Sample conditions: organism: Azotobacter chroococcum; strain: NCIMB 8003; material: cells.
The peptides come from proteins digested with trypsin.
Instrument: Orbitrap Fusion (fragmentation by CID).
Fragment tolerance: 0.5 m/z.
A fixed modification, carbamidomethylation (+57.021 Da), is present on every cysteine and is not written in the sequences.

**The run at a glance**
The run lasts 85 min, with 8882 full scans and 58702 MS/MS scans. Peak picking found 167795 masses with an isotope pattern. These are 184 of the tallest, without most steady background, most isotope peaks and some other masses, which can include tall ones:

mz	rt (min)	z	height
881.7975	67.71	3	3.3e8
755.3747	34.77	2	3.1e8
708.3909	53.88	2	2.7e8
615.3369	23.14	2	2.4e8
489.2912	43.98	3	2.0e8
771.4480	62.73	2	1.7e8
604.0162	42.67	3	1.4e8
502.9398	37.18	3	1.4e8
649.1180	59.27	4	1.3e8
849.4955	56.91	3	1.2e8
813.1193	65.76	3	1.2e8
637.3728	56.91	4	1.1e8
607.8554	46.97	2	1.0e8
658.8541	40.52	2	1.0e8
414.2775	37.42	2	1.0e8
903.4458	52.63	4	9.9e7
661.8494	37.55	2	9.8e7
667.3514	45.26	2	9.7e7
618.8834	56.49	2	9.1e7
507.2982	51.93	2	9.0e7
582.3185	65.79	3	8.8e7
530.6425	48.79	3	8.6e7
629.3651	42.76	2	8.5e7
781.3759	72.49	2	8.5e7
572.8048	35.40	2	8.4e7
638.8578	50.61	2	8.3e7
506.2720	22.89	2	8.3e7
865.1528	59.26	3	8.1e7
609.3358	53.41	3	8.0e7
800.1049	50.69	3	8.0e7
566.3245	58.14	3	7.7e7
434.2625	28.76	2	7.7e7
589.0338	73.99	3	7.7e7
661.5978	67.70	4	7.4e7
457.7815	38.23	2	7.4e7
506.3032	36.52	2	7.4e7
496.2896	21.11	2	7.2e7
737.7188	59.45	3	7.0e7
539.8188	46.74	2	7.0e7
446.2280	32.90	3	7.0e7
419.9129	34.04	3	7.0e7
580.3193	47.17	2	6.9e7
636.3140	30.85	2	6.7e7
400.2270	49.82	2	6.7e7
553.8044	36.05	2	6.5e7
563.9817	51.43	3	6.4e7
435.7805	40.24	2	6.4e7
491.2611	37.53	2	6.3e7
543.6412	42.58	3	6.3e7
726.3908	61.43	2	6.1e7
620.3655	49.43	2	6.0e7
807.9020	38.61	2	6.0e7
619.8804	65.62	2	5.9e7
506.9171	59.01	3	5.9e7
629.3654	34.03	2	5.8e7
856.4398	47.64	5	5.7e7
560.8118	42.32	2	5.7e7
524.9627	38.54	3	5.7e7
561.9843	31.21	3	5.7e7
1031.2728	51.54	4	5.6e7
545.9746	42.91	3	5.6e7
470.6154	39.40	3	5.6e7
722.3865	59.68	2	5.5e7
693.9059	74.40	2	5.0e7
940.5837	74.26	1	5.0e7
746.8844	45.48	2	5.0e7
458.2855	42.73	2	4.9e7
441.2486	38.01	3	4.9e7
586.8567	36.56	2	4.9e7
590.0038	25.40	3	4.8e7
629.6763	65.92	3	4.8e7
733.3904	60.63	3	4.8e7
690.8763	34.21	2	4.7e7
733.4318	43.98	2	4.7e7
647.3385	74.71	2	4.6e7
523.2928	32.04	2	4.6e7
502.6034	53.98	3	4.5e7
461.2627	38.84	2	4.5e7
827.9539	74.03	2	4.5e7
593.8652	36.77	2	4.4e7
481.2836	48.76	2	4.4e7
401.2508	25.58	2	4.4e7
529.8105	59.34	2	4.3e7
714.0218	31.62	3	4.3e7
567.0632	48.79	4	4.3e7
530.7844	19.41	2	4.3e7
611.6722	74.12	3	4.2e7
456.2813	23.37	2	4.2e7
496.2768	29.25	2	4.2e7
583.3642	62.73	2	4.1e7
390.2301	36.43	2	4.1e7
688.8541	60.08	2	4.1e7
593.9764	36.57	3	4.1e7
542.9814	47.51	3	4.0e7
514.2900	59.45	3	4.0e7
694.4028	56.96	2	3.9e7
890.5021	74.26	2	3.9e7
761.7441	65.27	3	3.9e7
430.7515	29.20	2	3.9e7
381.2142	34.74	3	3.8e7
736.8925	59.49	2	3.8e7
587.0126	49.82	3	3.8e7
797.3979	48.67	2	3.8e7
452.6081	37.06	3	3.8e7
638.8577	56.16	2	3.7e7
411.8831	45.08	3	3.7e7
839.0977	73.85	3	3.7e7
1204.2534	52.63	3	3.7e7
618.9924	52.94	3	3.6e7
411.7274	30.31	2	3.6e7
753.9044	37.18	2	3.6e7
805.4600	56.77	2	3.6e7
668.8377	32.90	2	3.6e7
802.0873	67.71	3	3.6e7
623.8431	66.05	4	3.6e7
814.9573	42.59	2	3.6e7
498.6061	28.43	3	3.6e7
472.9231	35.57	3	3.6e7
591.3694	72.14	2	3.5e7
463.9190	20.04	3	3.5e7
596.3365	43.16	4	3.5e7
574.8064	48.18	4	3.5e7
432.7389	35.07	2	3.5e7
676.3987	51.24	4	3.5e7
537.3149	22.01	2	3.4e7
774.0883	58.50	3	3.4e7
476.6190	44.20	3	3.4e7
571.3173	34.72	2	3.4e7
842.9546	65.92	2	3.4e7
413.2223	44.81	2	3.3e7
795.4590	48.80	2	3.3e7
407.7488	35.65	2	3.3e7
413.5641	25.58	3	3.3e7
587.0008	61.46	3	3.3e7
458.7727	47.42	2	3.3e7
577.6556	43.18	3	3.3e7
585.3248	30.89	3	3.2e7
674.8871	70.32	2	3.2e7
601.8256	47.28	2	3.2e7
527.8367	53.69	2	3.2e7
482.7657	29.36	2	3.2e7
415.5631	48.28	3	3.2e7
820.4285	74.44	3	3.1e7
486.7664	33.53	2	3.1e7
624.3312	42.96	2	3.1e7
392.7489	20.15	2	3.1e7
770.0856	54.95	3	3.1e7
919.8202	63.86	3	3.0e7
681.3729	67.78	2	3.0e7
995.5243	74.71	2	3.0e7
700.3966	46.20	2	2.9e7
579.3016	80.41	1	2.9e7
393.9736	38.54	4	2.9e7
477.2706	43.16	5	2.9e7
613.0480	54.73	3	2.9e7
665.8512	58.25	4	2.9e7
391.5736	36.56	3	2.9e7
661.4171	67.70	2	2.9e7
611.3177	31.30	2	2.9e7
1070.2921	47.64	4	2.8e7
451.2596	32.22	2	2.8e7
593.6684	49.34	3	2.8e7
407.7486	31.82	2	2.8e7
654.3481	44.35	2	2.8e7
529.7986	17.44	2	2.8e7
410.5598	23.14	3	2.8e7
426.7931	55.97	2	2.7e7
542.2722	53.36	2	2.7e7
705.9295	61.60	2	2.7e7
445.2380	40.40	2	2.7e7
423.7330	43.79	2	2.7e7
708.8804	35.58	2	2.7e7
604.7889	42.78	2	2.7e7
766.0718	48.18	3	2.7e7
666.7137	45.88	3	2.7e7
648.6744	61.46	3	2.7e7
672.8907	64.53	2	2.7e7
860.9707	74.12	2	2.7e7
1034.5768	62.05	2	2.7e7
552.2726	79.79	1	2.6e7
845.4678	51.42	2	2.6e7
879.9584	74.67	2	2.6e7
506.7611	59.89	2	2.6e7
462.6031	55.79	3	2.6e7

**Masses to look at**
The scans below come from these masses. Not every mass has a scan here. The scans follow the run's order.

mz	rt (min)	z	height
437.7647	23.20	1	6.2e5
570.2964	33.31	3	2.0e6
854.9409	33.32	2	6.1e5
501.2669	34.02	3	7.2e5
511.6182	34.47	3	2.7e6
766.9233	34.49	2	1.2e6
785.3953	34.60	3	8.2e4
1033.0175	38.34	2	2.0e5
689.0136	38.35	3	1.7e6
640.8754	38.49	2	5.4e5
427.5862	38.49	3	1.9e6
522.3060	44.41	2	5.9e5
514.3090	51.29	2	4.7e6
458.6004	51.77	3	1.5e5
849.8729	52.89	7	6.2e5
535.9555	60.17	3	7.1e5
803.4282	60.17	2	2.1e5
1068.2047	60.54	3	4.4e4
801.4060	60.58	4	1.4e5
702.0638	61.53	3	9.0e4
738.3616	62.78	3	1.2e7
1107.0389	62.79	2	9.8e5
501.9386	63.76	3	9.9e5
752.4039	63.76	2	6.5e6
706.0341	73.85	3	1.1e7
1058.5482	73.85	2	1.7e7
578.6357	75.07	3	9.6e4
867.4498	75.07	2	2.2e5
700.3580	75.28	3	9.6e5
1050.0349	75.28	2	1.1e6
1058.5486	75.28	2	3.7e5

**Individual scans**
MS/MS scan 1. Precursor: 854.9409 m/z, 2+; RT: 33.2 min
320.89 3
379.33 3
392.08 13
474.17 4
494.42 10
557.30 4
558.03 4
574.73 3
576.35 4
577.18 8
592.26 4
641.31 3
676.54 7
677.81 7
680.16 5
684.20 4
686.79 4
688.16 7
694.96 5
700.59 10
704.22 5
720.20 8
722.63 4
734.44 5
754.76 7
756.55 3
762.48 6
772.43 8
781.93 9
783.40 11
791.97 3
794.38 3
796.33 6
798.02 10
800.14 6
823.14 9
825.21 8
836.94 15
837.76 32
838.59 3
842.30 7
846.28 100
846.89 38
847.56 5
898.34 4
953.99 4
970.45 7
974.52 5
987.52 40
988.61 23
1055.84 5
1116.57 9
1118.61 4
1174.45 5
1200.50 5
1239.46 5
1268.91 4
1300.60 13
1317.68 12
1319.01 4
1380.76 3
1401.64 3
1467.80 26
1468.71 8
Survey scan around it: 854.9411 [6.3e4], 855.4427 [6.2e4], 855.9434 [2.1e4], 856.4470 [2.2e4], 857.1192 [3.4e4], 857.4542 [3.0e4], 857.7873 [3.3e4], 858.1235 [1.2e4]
Interpretation: QISYTEPAVRGDTSGK - strong
Peak identities: 392.08 y4; 720.20 y7; 987.52 y10; 494.42 y10^2; 1116.57 y11; 1380.76 y13; 1467.80 y14; 734.44 y14^2; 1317.68 b12; 970.45 y10-NH3; 1200.50 y12-NH3; 474.17 b4-H2O; 576.35 b5-NH3; 704.22 b6-H2O; 1300.60 b12-NH3; 1401.64 b13-NH3; 781.93 b15^2 or y15-H2O^2; 846.28 precursor-H2O^2; 846.89 precursor-NH3^2; 988.61 y10 isotope; 1468.71 y14 isotope

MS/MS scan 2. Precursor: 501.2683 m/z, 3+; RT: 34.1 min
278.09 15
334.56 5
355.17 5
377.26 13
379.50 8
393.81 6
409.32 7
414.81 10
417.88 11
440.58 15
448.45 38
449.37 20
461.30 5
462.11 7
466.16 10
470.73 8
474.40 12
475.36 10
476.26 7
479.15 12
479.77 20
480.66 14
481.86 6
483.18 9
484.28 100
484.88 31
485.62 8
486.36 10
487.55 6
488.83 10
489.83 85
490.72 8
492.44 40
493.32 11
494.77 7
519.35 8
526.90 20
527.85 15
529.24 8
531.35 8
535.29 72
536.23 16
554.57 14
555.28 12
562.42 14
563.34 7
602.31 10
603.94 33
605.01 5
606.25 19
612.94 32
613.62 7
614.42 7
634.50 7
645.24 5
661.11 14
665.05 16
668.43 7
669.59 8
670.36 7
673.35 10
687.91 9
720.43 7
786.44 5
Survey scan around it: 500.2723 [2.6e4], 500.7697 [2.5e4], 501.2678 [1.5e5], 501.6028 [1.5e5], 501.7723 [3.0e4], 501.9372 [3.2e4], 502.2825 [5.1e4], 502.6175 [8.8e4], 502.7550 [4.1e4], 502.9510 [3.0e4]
Interpretation: RIDVALNNASASDR - very strong
Peak identities: 377.26 y3; 448.45 y4; 535.29 y5; 606.25 y6; 720.43 y7; 417.88 y8^2; 474.40 y9^2; 673.35 y13^2; 555.28 b5; 668.43 b6; 484.28 b4 or b9^2; 536.23 y5 isotope

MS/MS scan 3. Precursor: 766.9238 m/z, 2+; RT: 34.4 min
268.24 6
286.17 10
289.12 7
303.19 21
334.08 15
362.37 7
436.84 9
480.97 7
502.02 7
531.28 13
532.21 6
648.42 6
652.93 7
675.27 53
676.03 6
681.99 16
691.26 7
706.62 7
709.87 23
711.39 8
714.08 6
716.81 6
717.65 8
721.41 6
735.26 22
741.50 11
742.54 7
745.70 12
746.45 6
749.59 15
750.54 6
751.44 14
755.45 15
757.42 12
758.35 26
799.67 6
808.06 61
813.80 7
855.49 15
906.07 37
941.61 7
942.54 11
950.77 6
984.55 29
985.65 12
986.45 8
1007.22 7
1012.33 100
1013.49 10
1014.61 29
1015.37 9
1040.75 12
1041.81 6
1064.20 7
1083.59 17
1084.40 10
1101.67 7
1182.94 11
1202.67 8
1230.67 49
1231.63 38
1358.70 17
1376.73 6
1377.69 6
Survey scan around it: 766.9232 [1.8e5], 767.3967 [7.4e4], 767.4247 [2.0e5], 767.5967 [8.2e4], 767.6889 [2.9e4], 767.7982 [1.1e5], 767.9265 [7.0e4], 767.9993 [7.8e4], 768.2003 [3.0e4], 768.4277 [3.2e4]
Interpretation: VAYVVENARVEQR - very strong
Peak identities: 303.19 y2; 531.28 y4; 436.84 y7^2; 681.99 y11^2; 334.08 b3; 1101.67 b10; 1230.67 b11; 1358.70 b12; 286.17 y2-NH3; 855.49 y7-NH3; 757.42 b7-H2O; 984.55 b9-H2O; 1202.67 a11; 1083.59 b10-H2O or y9-NH3; 985.65 b9-H2O isotope; 1231.63 b11 isotope

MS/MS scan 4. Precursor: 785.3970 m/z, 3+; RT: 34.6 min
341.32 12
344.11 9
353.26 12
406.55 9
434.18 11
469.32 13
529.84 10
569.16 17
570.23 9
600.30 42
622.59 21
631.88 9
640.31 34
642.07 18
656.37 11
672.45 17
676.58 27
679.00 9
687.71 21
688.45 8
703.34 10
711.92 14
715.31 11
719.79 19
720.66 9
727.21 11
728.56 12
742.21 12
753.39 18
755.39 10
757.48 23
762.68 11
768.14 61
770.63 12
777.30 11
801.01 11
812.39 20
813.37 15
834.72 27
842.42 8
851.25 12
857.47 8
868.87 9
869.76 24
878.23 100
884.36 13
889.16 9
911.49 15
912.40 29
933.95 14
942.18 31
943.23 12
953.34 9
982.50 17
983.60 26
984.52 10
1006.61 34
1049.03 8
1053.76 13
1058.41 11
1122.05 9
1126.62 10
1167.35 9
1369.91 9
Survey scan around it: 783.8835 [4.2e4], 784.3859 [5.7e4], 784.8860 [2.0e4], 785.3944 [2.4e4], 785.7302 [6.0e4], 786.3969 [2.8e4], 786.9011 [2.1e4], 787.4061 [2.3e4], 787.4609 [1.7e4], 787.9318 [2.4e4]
Interpretation: IGATEQSSASASRQPAPDMPQPK - very strong
Peak identities: 469.32 y4; 715.31 y6; 812.39 y7; 676.58 y12^2; 711.92 y13^2; 755.39 y14^2; 834.72 y16^2; 942.18 y18^2; 1006.61 y19^2; 679.00 b14-H2O^2; 600.30 y5 or b6; 868.87 b18-H2O^2 or y17-H2O^2; 878.23 y17^2 or b18^2

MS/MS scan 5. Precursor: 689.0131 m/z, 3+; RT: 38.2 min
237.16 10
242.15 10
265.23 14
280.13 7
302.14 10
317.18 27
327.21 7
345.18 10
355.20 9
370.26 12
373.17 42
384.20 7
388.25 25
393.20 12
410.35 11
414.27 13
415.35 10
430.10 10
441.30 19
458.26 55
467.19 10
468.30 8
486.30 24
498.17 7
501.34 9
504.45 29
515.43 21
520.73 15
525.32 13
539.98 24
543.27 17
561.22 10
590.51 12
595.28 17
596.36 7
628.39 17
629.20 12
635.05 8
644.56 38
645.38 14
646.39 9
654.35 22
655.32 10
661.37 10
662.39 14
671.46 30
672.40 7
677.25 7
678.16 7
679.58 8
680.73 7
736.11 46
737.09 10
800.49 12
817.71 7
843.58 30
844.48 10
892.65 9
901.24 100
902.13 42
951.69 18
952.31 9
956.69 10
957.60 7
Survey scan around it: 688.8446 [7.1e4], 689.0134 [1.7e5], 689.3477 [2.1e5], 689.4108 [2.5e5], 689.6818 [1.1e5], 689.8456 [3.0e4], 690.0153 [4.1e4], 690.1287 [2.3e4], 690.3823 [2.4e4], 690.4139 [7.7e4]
Interpretation: YTDSQYQTAPRPGADLGPK - very strong
Peak identities: 414.27 y4; 504.45 y10^2; 539.98 y11^2; 590.51 y12^2; 654.35 y13^2; 736.11 y14^2; 843.58 y16^2; 901.24 y17^2; 265.23 b2; 467.19 b4; 595.28 b5; 237.16 a2; 596.36 b5 isotope

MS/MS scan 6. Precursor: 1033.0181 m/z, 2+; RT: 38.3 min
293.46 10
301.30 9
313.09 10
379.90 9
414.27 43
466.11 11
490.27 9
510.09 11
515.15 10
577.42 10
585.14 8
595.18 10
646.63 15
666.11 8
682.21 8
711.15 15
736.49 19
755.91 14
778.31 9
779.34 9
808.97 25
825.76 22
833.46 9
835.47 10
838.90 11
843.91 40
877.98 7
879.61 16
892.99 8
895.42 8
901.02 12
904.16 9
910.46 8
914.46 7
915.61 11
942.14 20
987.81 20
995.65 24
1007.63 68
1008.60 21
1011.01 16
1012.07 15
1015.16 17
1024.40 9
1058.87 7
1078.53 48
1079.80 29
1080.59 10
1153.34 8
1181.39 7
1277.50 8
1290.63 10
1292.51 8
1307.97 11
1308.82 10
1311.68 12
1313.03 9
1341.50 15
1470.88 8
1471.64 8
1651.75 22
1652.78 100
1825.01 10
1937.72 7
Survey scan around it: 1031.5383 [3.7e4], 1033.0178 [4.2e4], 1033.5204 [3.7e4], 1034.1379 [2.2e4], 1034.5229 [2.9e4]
The same neutral mass as scan 5, in a different charge state and at about the same time. The peaks in common include that scan's b5, y4, y16^2 and y17^2.
Interpretation: YTDSQYQTAPRPGADLGPK - very strong
Peak identities: 301.30 y3; 414.27 y4; 910.46 y9; 1007.63 y10; 1078.53 y11; 1470.88 y14; 843.91 y16^2; 901.02 y17^2; 595.18 b5; 1311.68 b11; 1651.75 b15; 1290.63 y13-NH3; 1008.60 y10 isotope

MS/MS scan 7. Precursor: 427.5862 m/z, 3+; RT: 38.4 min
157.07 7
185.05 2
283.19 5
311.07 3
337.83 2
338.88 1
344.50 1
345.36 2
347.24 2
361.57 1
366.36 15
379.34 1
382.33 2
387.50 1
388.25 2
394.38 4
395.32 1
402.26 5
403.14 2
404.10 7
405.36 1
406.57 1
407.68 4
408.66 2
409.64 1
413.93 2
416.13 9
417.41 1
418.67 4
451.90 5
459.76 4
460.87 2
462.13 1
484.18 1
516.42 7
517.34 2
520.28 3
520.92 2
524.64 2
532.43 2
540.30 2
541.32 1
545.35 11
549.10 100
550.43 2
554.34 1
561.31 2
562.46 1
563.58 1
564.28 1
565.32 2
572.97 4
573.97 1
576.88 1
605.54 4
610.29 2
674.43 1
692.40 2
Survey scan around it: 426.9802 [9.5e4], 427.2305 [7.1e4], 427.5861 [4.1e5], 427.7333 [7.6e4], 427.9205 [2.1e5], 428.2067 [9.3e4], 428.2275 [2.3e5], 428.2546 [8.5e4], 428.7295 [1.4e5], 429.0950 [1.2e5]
Interpretation: AIGHVRDMLLR - strong
Peak identities: 532.43 y4; 402.26 y6^2; 451.90 y7^2; 520.28 y8^2; 549.10 y9^2; 605.54 y10^2; 185.05 b2; 366.36 b7-H2O^2 or y9^3

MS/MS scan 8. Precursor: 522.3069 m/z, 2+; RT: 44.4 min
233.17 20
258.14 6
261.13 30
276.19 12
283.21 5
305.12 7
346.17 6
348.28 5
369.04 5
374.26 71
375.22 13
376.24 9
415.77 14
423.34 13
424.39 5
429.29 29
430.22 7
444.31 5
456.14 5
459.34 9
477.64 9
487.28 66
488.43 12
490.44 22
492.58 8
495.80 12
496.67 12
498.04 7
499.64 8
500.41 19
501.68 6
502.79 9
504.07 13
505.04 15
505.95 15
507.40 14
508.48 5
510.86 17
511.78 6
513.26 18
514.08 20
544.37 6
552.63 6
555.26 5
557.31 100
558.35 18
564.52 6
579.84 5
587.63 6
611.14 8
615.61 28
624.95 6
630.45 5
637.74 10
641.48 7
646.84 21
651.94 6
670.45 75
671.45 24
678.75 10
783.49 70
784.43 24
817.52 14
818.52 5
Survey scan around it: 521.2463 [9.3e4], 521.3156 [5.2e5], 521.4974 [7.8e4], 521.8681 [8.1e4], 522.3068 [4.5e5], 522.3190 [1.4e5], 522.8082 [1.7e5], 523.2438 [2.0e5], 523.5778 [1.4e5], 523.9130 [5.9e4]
Interpretation: M(+15.99)ILLGAPGAGK - very strong
Peak identities: 429.29 y5; 500.41 y6; 557.31 y7; 670.45 y8; 783.49 y9; 261.13 b2; 374.26 b3; 487.28 b4; 544.37 b5; 258.14 y3-NH3; 233.17 a2; 346.17 a3; 459.34 a4; 513.26 precursor-H2O^2; 375.22 b3 isotope; 430.22 y5 isotope; 488.43 b4 isotope; 558.35 y7 isotope; 671.45 y8 isotope; 784.43 y9 isotope

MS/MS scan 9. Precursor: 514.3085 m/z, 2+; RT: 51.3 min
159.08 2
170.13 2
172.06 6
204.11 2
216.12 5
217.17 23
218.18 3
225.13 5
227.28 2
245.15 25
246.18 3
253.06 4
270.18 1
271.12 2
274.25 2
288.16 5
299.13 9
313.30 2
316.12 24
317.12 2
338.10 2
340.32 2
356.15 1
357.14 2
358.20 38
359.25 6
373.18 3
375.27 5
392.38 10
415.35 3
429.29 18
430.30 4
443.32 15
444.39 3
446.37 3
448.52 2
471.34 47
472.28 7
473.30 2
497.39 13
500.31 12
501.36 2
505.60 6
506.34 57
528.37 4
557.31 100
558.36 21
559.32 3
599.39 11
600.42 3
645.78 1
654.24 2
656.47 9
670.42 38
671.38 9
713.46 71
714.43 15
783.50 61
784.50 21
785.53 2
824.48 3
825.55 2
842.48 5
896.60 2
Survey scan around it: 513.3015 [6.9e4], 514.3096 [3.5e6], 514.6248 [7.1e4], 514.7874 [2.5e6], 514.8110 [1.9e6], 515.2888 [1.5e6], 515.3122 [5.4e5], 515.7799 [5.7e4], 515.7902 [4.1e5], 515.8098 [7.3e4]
Compared with scan 8, the neutral mass is about 16.00 Da lighter. Shared peaks include that scan's y5, y6, y7, y8 and y9. Shifted by that mass: that scan's b2 to 245.15, b3 to 358.20, b4 to 471.34, b5 to 528.37.
Interpretation: MILLGAPGAGK - very strong
Peak identities: 204.11 y2; 429.29 y5; 500.31 y6; 557.31 y7; 670.42 y8; 783.50 y9; 392.38 y9^2; 245.15 b2; 358.20 b3; 471.34 b4; 528.37 b5; 599.39 b6; 824.48 b9; 340.32 b3-H2O; 217.17 a2; 443.32 a4; 359.25 b3 isotope; 430.30 y5 isotope; 472.28 b4 isotope; 501.36 y6 isotope; 558.36 y7 isotope; 600.42 b6 isotope; 671.38 y8 isotope; 784.50 y9 isotope; 825.55 b9 isotope

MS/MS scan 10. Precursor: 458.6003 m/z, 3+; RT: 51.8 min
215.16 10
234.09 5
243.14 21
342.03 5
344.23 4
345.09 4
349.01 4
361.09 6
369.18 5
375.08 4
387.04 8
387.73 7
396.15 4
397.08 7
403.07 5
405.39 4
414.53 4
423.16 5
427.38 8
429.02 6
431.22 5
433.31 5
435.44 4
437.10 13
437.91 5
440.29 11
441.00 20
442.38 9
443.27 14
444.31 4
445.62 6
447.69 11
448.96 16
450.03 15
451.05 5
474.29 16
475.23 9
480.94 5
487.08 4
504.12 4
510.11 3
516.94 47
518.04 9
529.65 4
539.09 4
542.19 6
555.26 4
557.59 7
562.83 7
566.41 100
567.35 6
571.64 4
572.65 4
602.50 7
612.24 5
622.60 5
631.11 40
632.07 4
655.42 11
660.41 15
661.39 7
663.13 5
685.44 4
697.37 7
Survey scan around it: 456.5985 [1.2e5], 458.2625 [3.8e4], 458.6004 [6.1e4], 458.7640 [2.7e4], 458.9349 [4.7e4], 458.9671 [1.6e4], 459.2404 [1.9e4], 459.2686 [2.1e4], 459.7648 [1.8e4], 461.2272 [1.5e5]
Interpretation: ELVSGLDLPVGFK - very weak
Peak identities: 660.41 y6; 516.94 y10^2; 566.41 y11^2; 243.14 b2; 215.16 a2 or b4^2; 661.39 y6 isotope

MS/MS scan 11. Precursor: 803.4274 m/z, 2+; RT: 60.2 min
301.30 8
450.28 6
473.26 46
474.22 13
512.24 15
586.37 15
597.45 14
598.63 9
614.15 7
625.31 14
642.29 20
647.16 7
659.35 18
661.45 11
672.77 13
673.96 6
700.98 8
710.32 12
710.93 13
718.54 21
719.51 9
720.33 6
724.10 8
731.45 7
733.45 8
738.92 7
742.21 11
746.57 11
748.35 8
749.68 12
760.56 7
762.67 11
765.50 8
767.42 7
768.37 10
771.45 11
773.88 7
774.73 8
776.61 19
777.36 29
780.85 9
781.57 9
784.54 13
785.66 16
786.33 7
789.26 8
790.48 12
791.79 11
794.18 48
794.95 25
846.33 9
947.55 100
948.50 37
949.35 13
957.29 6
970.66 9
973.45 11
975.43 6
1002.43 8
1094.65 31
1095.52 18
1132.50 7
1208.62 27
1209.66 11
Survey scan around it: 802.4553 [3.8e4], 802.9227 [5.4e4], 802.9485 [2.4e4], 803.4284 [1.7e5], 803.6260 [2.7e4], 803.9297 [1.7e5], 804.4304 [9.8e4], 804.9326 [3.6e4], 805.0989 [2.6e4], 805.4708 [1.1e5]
Interpretation: GLNLNFPMSDELKK - strong
Peak identities: 947.55 y8; 1094.65 y9; 1208.62 y10; 661.45 y11^2; 718.54 y12^2; 512.24 b5; 659.35 b6; 642.29 b6-NH3; 794.18 precursor-H2O^2; 948.50 y8 isotope; 1095.52 y9 isotope; 1209.66 y10 isotope

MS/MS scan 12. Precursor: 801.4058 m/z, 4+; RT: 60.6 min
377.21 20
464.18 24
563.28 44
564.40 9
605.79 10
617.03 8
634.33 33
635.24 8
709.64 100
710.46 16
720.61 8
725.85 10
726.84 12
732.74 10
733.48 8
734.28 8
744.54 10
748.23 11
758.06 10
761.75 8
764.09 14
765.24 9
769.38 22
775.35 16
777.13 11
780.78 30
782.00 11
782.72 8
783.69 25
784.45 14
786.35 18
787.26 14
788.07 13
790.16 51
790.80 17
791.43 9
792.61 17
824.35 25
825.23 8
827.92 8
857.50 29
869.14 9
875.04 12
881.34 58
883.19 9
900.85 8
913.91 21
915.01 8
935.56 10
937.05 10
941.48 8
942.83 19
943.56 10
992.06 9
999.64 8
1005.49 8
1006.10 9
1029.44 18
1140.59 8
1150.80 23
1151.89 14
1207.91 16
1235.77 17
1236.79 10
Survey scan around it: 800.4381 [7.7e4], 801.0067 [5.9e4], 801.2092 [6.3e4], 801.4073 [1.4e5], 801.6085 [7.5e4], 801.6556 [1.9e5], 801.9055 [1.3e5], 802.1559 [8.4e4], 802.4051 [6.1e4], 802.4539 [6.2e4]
Interpretation: RQPGVNASIDGNDIVYHGYQDIGVAVSSDR - strong
Peak identities: 377.21 y3; 464.18 y4; 563.28 y5; 634.33 y6; 733.48 y7; 1140.59 y21^2; 769.38 b15^2; 1150.80 b21^2; 1235.77 b23^2; 564.40 y5 isotope

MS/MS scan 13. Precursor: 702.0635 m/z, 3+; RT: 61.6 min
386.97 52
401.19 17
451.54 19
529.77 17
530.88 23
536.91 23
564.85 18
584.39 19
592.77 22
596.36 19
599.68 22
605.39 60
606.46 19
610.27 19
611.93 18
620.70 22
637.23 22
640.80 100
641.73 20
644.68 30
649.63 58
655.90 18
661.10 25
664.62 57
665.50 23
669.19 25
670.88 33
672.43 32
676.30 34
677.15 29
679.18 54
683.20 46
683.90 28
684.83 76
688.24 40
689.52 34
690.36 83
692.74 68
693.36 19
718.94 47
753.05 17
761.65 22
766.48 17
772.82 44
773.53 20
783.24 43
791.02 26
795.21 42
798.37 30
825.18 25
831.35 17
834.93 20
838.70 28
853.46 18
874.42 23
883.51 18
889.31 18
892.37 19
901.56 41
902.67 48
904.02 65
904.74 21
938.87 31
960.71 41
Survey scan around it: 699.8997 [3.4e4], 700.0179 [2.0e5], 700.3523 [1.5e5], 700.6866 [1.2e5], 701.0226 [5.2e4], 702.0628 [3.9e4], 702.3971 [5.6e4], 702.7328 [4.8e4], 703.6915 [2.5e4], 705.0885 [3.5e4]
Interpretation: IALIEKCEFVEGADKLLR - very strong
Peak identities: 401.19 y3; 901.56 y8; 718.94 y12^2; 783.24 y13^2; 904.02 y15^2; 960.71 y16^2; 640.80 y16^3; 664.62 y17^3; 883.51 y8-H2O

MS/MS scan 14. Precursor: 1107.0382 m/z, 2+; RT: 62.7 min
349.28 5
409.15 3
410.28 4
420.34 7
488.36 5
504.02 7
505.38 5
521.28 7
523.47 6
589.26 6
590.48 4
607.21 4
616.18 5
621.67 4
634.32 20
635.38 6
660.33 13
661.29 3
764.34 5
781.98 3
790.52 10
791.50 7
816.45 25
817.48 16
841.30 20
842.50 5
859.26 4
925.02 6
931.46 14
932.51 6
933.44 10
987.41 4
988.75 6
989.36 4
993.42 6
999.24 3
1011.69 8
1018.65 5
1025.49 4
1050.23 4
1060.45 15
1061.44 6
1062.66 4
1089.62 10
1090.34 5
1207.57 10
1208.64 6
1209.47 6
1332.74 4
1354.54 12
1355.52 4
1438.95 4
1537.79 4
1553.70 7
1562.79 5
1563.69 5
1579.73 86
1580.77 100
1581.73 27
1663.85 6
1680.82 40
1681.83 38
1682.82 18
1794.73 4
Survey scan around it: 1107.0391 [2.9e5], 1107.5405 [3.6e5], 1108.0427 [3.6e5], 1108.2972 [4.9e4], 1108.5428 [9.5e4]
Interpretation: GYQAITPQFFEDGVHNAYR - very strong
Peak identities: 409.15 y3; 660.33 y5; 816.45 y7; 931.46 y8; 1060.45 y9; 1207.57 y10; 1354.54 y11; 1579.73 y13; 790.52 y13^2; 1680.82 y14; 933.44 y16^2; 349.28 b3; 420.34 b4; 634.32 b6; 1553.70 b14; 1562.79 y13-NH3; 1663.85 y14-NH3; 616.18 b6-H2O; 841.30 b8-H2O or y14^2; 635.38 b6 isotope; 661.29 y5 isotope; 817.48 y7 isotope; 932.51 y8 isotope; 1061.44 y9 isotope; 1208.64 y10 isotope; 1355.52 y11 isotope; 1563.69 y13-NH3 isotope; 1580.77 y13 isotope; 1681.83 y14 isotope

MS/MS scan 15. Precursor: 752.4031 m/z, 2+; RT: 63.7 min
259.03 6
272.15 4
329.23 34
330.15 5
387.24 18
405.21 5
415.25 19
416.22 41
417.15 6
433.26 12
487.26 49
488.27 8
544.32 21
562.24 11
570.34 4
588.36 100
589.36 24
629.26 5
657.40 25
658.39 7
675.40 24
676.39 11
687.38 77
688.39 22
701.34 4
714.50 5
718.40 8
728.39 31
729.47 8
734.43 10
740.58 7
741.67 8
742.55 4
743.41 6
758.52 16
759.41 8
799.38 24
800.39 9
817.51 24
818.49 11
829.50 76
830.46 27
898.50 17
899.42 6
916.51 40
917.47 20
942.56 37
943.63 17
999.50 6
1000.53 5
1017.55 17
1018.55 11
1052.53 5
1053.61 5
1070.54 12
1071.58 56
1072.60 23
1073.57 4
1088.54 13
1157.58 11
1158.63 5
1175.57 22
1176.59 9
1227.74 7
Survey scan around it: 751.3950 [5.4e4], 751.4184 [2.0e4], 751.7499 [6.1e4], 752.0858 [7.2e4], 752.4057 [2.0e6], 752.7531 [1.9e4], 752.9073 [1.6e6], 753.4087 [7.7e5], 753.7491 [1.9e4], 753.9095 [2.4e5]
Interpretation: EFGVELAAVTASGPR - very strong
Peak identities: 272.15 y2; 329.23 y3; 416.22 y4; 487.26 y5; 588.36 y6; 687.38 y7; 758.52 y8; 829.50 y9; 942.56 y10; 1071.58 y11; 1227.74 y13; 433.26 b4; 562.24 b5; 675.40 b6; 817.51 b8; 916.51 b9; 1017.55 b10; 1088.54 b11; 1175.57 b12; 570.34 y6-H2O; 740.58 y8-H2O; 1053.61 y11-H2O; 259.03 b2-H2O; 415.25 b4-H2O; 544.32 b5-H2O; 657.40 b6-H2O; 728.39 b7-H2O; 799.38 b8-H2O; 898.50 b9-H2O; 999.50 b10-H2O; 1070.54 b11-H2O; 1157.58 b12-H2O; 405.21 a4; 718.40 a7; 743.41 precursor-H2O^2; 417.15 y4 isotope; 488.27 y5 isotope; 589.36 y6 isotope; 658.39 b6-H2O isotope; 676.39 b6 isotope; 688.39 y7 isotope; 729.47 b7-H2O isotope; 759.41 y8 isotope; 800.39 b8-H2O isotope; 818.49 b8 isotope; 830.46 y9 isotope; 899.42 b9-H2O isotope; 917.47 b9 isotope; 943.63 y10 isotope; 1018.55 b10 isotope; 1072.60 y11 isotope; 1176.59 b12 isotope

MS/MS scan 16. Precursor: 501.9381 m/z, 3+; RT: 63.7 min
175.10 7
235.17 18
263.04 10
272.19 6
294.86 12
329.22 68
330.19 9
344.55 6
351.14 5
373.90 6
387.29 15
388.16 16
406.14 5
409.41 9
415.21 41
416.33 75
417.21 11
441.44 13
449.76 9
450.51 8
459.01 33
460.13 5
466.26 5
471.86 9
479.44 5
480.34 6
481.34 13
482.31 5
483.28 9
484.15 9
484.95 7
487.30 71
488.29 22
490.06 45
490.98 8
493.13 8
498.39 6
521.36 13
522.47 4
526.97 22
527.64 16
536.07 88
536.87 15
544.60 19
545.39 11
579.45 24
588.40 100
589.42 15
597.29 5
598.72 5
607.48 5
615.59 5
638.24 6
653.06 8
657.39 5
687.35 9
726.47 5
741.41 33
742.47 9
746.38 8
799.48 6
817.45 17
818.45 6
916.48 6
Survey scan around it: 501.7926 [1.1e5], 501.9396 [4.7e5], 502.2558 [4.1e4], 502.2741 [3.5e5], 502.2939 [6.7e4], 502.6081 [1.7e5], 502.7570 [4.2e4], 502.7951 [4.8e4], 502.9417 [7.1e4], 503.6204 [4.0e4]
The same neutral mass as scan 15, at another charge and at about the same time. The peaks in common include that scan's b8, b9, y2, y3, y4, y5 and y7.
Interpretation: EFGVELAAVTASGPR - very strong
Peak identities: 175.10 y1; 272.19 y2; 329.22 y3; 416.33 y4; 487.30 y5; 294.86 y6^2; 687.35 y7; 471.86 y10^2; 746.38 b7; 373.90 b7^2; 817.45 b8; 409.41 b8^2; 916.48 b9; 459.01 b9^2; 657.39 b6-H2O; 799.48 b8-H2O; 449.76 b9-H2O^2; 579.45 b12-H2O^2; 415.21 y9^2 or b4-H2O; 536.07 b11-H2O^2 or y11^2; 588.40 y6 or b12^2; 417.21 y4 isotope; 488.29 y5 isotope; 818.45 b8 isotope

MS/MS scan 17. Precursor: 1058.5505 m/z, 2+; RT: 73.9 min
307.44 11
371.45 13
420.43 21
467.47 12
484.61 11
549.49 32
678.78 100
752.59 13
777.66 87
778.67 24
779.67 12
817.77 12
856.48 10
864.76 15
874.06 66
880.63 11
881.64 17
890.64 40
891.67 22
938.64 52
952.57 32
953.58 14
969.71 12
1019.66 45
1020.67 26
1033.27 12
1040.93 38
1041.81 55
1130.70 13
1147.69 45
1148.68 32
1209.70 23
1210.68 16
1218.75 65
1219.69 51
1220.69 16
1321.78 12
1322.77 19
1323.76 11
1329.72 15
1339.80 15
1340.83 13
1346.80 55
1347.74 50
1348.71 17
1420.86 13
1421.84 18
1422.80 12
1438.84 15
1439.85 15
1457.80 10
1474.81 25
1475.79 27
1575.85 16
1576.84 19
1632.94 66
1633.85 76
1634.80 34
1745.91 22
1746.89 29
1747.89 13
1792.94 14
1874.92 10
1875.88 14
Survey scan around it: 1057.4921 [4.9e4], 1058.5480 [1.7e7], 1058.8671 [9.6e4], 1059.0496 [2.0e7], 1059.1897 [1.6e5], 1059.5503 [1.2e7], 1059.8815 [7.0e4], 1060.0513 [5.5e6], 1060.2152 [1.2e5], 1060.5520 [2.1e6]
Interpretation: QIEIGTQQAQEIVEEICK - very strong
Peak identities: 307.44 y2; 420.43 y3; 549.49 y4; 777.66 y6; 890.64 y7; 1019.66 y8; 1147.69 y9; 1218.75 y10; 1346.80 y11; 1474.81 y12; 1575.85 y13; 1632.94 y14; 1745.91 y15; 1874.92 y16; 371.45 b3; 484.61 b4; 969.71 b9; 1339.80 b12; 1438.84 b13; 1130.70 y9-NH3; 1329.72 y11-NH3; 1457.80 y12-NH3; 864.76 y15-H2O^2; 467.47 b4-NH3; 752.59 b7-H2O; 880.63 b8-H2O; 881.64 b8-NH3; 952.57 b9-NH3; 1209.70 b11-NH3; 1321.78 b12-H2O; 1322.77 b12-NH3; 1420.86 b13-H2O; 1421.84 b13-NH3; 1792.94 b16-NH3; 778.67 y6 isotope; 891.67 y7 isotope; 953.58 b9-NH3 isotope; 1020.67 y8 isotope; 1148.68 y9 isotope; 1210.68 b11-NH3 isotope; 1219.69 y10 isotope; 1323.76 b12-NH3 isotope; 1340.83 b12 isotope; 1347.74 y11 isotope; 1422.80 b13-NH3 isotope; 1439.85 b13 isotope; 1475.79 y12 isotope; 1576.84 y13 isotope; 1633.85 y14 isotope; 1746.89 y15 isotope; 1875.88 y16 isotope

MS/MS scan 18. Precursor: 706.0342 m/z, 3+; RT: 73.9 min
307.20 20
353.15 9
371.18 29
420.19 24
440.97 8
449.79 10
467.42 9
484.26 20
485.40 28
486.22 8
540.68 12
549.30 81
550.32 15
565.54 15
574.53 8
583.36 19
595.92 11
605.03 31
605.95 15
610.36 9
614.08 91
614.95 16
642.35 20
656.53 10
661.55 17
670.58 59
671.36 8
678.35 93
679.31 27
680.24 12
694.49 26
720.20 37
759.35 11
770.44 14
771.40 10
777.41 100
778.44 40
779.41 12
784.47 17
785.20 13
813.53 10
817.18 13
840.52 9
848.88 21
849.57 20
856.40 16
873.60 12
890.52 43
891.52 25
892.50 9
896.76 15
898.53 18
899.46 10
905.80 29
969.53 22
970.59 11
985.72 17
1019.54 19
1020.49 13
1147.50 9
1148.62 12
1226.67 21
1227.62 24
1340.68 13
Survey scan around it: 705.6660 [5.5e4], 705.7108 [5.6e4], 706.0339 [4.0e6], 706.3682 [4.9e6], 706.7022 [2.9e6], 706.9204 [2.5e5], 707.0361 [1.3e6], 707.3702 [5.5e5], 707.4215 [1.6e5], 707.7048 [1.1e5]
The same neutral mass as scan 17, in a different charge state and at about the same time. The peaks in common include that scan's b9, y2, y3, y4, y6, y7, y8 and y9.
Interpretation: QIEIGTQQAQEIVEEICK - very strong
Peak identities: 307.20 y2; 420.19 y3; 549.30 y4; 678.35 y5; 777.41 y6; 890.52 y7; 1019.54 y8; 1147.50 y9; 574.53 y9^2; 817.18 y14^2; 873.60 y15^2; 371.18 b3; 484.26 b4; 642.35 b6; 770.44 b7; 898.53 b8; 969.53 b9; 485.40 b9^2; 1226.67 b11; 614.08 b11^2; 670.58 b12^2; 720.20 b13^2; 784.47 b14^2; 848.88 b15^2; 905.80 b16^2; 759.35 y6-H2O; 605.03 b11-H2O^2; 661.55 b12-H2O^2; 985.72 b17^2 or y17-H2O^2; 550.32 y4 isotope; 679.31 y5 isotope; 778.44 y6 isotope; 891.52 y7 isotope; 899.46 b8 isotope; 970.59 b9 isotope; 1020.49 y8 isotope

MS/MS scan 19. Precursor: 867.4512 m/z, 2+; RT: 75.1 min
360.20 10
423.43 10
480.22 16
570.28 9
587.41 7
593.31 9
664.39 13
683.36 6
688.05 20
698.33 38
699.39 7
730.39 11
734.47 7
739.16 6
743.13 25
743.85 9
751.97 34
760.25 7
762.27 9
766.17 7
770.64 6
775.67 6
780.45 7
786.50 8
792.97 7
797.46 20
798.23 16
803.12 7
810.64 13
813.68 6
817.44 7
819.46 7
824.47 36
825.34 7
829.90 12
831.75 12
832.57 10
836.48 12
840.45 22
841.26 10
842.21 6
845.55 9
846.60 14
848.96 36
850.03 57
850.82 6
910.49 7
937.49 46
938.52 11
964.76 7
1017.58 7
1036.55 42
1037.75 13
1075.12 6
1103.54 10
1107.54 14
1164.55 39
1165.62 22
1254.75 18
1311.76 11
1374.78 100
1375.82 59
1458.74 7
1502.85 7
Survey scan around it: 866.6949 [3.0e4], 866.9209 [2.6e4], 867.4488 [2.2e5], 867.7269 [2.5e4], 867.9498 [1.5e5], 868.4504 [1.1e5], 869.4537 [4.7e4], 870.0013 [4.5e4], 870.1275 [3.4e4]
Interpretation: ACQPLGAVLCALGFEK - very strong
Peak identities: 480.22 y4; 593.31 y5; 664.39 y6; 824.47 y7; 937.49 y8; 1036.55 y9; 1107.54 y10; 1164.55 y11; 1374.78 y13; 688.05 y13^2; 1502.85 y14; 751.97 y14^2; 360.20 b3; 570.28 b5; 698.33 b7; 797.46 b8; 910.49 b9; 1254.75 b12; 1311.76 b13; 1458.74 b14; 743.13 y14-H2O^2; 780.45 b8-NH3; 699.39 b7 isotope; 825.34 y7 isotope; 938.52 y8 isotope; 1037.75 y9 isotope; 1165.62 y11 isotope; 1375.82 y13 isotope

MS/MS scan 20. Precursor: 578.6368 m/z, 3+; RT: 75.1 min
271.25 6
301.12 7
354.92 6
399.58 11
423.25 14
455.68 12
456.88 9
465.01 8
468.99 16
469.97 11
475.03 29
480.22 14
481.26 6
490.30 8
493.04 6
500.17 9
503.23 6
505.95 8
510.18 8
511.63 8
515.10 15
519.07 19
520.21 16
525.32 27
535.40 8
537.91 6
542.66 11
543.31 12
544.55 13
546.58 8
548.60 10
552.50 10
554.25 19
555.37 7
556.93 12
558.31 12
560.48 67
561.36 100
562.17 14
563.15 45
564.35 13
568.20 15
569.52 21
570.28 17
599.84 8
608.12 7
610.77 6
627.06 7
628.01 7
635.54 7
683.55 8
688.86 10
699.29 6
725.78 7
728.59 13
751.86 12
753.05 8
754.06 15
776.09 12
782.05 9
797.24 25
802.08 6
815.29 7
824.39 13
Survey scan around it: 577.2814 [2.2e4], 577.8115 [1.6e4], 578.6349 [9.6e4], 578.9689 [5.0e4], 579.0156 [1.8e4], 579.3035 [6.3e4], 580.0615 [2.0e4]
Same neutral mass as scan 19, in a different charge state and at about the same time. The peaks in common include scan 19's y4, y7 and y14^2.
Interpretation: ACQPLGAVLCALGFEK - very strong
Peak identities: 423.25 y3; 480.22 y4; 824.39 y7; 519.07 y9^2; 554.25 y10^2; 751.86 y14^2; 455.68 b9^2; 628.01 b12^2; 481.26 y4 isotope

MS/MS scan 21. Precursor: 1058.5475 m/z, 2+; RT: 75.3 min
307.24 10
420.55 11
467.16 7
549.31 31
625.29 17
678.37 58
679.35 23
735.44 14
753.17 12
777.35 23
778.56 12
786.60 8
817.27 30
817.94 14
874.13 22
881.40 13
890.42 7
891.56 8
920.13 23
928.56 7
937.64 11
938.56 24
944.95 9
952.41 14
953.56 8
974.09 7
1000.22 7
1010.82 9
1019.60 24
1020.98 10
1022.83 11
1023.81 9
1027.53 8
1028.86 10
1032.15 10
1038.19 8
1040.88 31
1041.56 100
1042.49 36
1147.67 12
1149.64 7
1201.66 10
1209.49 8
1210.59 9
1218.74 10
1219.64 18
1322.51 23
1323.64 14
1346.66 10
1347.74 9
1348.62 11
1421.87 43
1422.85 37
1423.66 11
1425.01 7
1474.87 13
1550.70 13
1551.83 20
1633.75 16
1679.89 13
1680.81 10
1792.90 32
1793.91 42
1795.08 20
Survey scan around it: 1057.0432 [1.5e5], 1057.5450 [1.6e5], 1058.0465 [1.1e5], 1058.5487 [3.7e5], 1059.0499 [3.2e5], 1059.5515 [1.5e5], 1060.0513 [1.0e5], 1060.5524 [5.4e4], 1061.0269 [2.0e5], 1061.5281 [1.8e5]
Same neutral mass as scan 18, at another charge. Recurring here: scan 18's y2, y4, y5, y6, y7, y8, y9 and y14^2.
Interpretation: QIEIGTQQAQEIVEEICK - very strong
Peak identities: 307.24 y2; 549.31 y4; 678.37 y5; 777.35 y6; 890.42 y7; 1019.60 y8; 1147.67 y9; 1218.74 y10; 1346.66 y11; 1474.87 y12; 817.27 y14^2; 1201.66 y10-NH3; 467.16 b4-NH3; 625.29 b6-NH3; 881.40 b8-NH3; 952.41 b9-NH3; 1209.49 b11-NH3; 1550.70 b14-NH3; 1679.89 b15-NH3; 1792.90 b16-NH3; 679.35 y5 isotope; 953.56 b9-NH3 isotope; 1347.74 y11 isotope; 1680.81 b15-NH3 isotope; 1793.91 b16-NH3 isotope

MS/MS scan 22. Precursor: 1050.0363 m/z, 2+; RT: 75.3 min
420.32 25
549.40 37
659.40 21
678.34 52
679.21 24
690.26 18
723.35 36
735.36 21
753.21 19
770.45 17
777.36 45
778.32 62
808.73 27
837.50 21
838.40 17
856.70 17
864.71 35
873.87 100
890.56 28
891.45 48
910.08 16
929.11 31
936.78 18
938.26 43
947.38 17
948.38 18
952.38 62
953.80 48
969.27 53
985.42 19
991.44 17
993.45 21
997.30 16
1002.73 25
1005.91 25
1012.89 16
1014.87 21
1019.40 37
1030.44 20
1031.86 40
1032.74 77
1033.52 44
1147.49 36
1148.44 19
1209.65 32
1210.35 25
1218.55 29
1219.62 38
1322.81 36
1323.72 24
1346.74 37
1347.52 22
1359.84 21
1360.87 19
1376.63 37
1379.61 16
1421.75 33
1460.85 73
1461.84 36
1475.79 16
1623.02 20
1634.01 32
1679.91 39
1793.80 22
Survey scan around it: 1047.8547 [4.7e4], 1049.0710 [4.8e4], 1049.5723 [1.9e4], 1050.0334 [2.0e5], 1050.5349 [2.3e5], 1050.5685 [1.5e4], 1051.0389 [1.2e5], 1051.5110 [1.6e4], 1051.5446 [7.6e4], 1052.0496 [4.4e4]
Relative to scan 21, this peptide measures about 17.02 Da lighter. The peaks in common include scan 21's y4, y5, y6, y7, y8, y9, y10 and y11.
Interpretation: (-17.03)-QIEIGTQQAQEIVEEICK - very strong
Peak identities: 420.32 y3; 549.40 y4; 678.34 y5; 777.36 y6; 890.56 y7; 1019.40 y8; 1147.49 y9; 1218.55 y10; 1346.74 y11; 873.87 y15^2; 938.26 y16^2; 753.21 b7; 952.38 b9; 1209.65 b11; 1322.81 b12; 1421.75 b13; 1679.91 b15; 735.36 b7-H2O; 679.21 y5 isotope; 1148.44 y9 isotope; 1323.72 b12 isotope

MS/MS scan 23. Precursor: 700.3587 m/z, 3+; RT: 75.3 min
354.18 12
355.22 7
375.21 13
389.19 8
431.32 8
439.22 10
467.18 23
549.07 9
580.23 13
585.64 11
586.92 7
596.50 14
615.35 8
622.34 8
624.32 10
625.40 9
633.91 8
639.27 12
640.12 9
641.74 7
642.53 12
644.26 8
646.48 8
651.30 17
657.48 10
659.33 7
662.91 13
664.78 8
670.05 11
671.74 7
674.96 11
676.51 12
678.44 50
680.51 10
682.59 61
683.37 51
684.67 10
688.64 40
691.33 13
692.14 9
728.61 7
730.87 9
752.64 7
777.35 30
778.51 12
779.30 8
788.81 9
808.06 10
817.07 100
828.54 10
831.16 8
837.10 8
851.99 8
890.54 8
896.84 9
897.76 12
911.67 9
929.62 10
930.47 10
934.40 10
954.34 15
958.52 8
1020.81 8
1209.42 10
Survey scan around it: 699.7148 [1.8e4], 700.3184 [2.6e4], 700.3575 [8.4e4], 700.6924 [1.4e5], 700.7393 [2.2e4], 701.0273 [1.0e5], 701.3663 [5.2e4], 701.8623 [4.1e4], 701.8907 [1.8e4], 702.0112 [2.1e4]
Same neutral mass as scan 22, in a different charge state and at about the same time. The peaks in common include that scan's b11, y4, y5, y6 and y7.
Interpretation: (-17.03)-QIEIGTQQAQEIVEEICK - strong
Peak identities: 549.07 y4; 678.44 y5; 777.35 y6; 389.19 y6^2; 890.54 y7; 788.81 y13^2; 817.07 y14^2; 354.18 b3; 467.18 b4; 1209.42 b11; 896.84 b16^2; 664.78 y11-H2O^2; 596.50 b11-H2O^2; 778.51 y6 isotope

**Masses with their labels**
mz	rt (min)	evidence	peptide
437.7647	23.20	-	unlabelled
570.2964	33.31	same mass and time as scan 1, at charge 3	QISYTEPAVRGDTSGK
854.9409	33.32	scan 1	QISYTEPAVRGDTSGK
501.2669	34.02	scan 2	RIDVALNNASASDR
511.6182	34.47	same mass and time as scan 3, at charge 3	VAYVVENARVEQR
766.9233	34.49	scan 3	VAYVVENARVEQR
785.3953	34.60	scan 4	IGATEQSSASASRQPAPDMPQPK
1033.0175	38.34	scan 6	YTDSQYQTAPRPGADLGPK
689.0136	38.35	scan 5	YTDSQYQTAPRPGADLGPK
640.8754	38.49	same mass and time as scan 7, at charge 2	AIGHVRDMLLR
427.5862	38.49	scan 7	AIGHVRDMLLR
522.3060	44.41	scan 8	M(+15.99)ILLGAPGAGK
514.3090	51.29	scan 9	MILLGAPGAGK
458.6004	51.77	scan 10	ELVSGLDLPVGFK (only a guess)
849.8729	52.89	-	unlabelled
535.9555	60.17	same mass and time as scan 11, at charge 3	GLNLNFPMSDELKK
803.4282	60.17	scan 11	GLNLNFPMSDELKK
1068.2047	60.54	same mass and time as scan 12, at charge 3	RQPGVNASIDGNDIVYHGYQDIGVAVSSDR
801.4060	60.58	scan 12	RQPGVNASIDGNDIVYHGYQDIGVAVSSDR
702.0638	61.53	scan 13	IALIEKCEFVEGADKLLR
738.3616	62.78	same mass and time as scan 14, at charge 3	GYQAITPQFFEDGVHNAYR
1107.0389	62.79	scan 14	GYQAITPQFFEDGVHNAYR
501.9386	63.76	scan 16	EFGVELAAVTASGPR
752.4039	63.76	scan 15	EFGVELAAVTASGPR
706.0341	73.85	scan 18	QIEIGTQQAQEIVEEICK
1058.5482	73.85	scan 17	QIEIGTQQAQEIVEEICK
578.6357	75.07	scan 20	ACQPLGAVLCALGFEK
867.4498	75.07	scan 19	ACQPLGAVLCALGFEK
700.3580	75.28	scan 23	(-17.03)-QIEIGTQQAQEIVEEICK
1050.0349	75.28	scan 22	(-17.03)-QIEIGTQQAQEIVEEICK
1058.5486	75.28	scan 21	QIEIGTQQAQEIVEEICK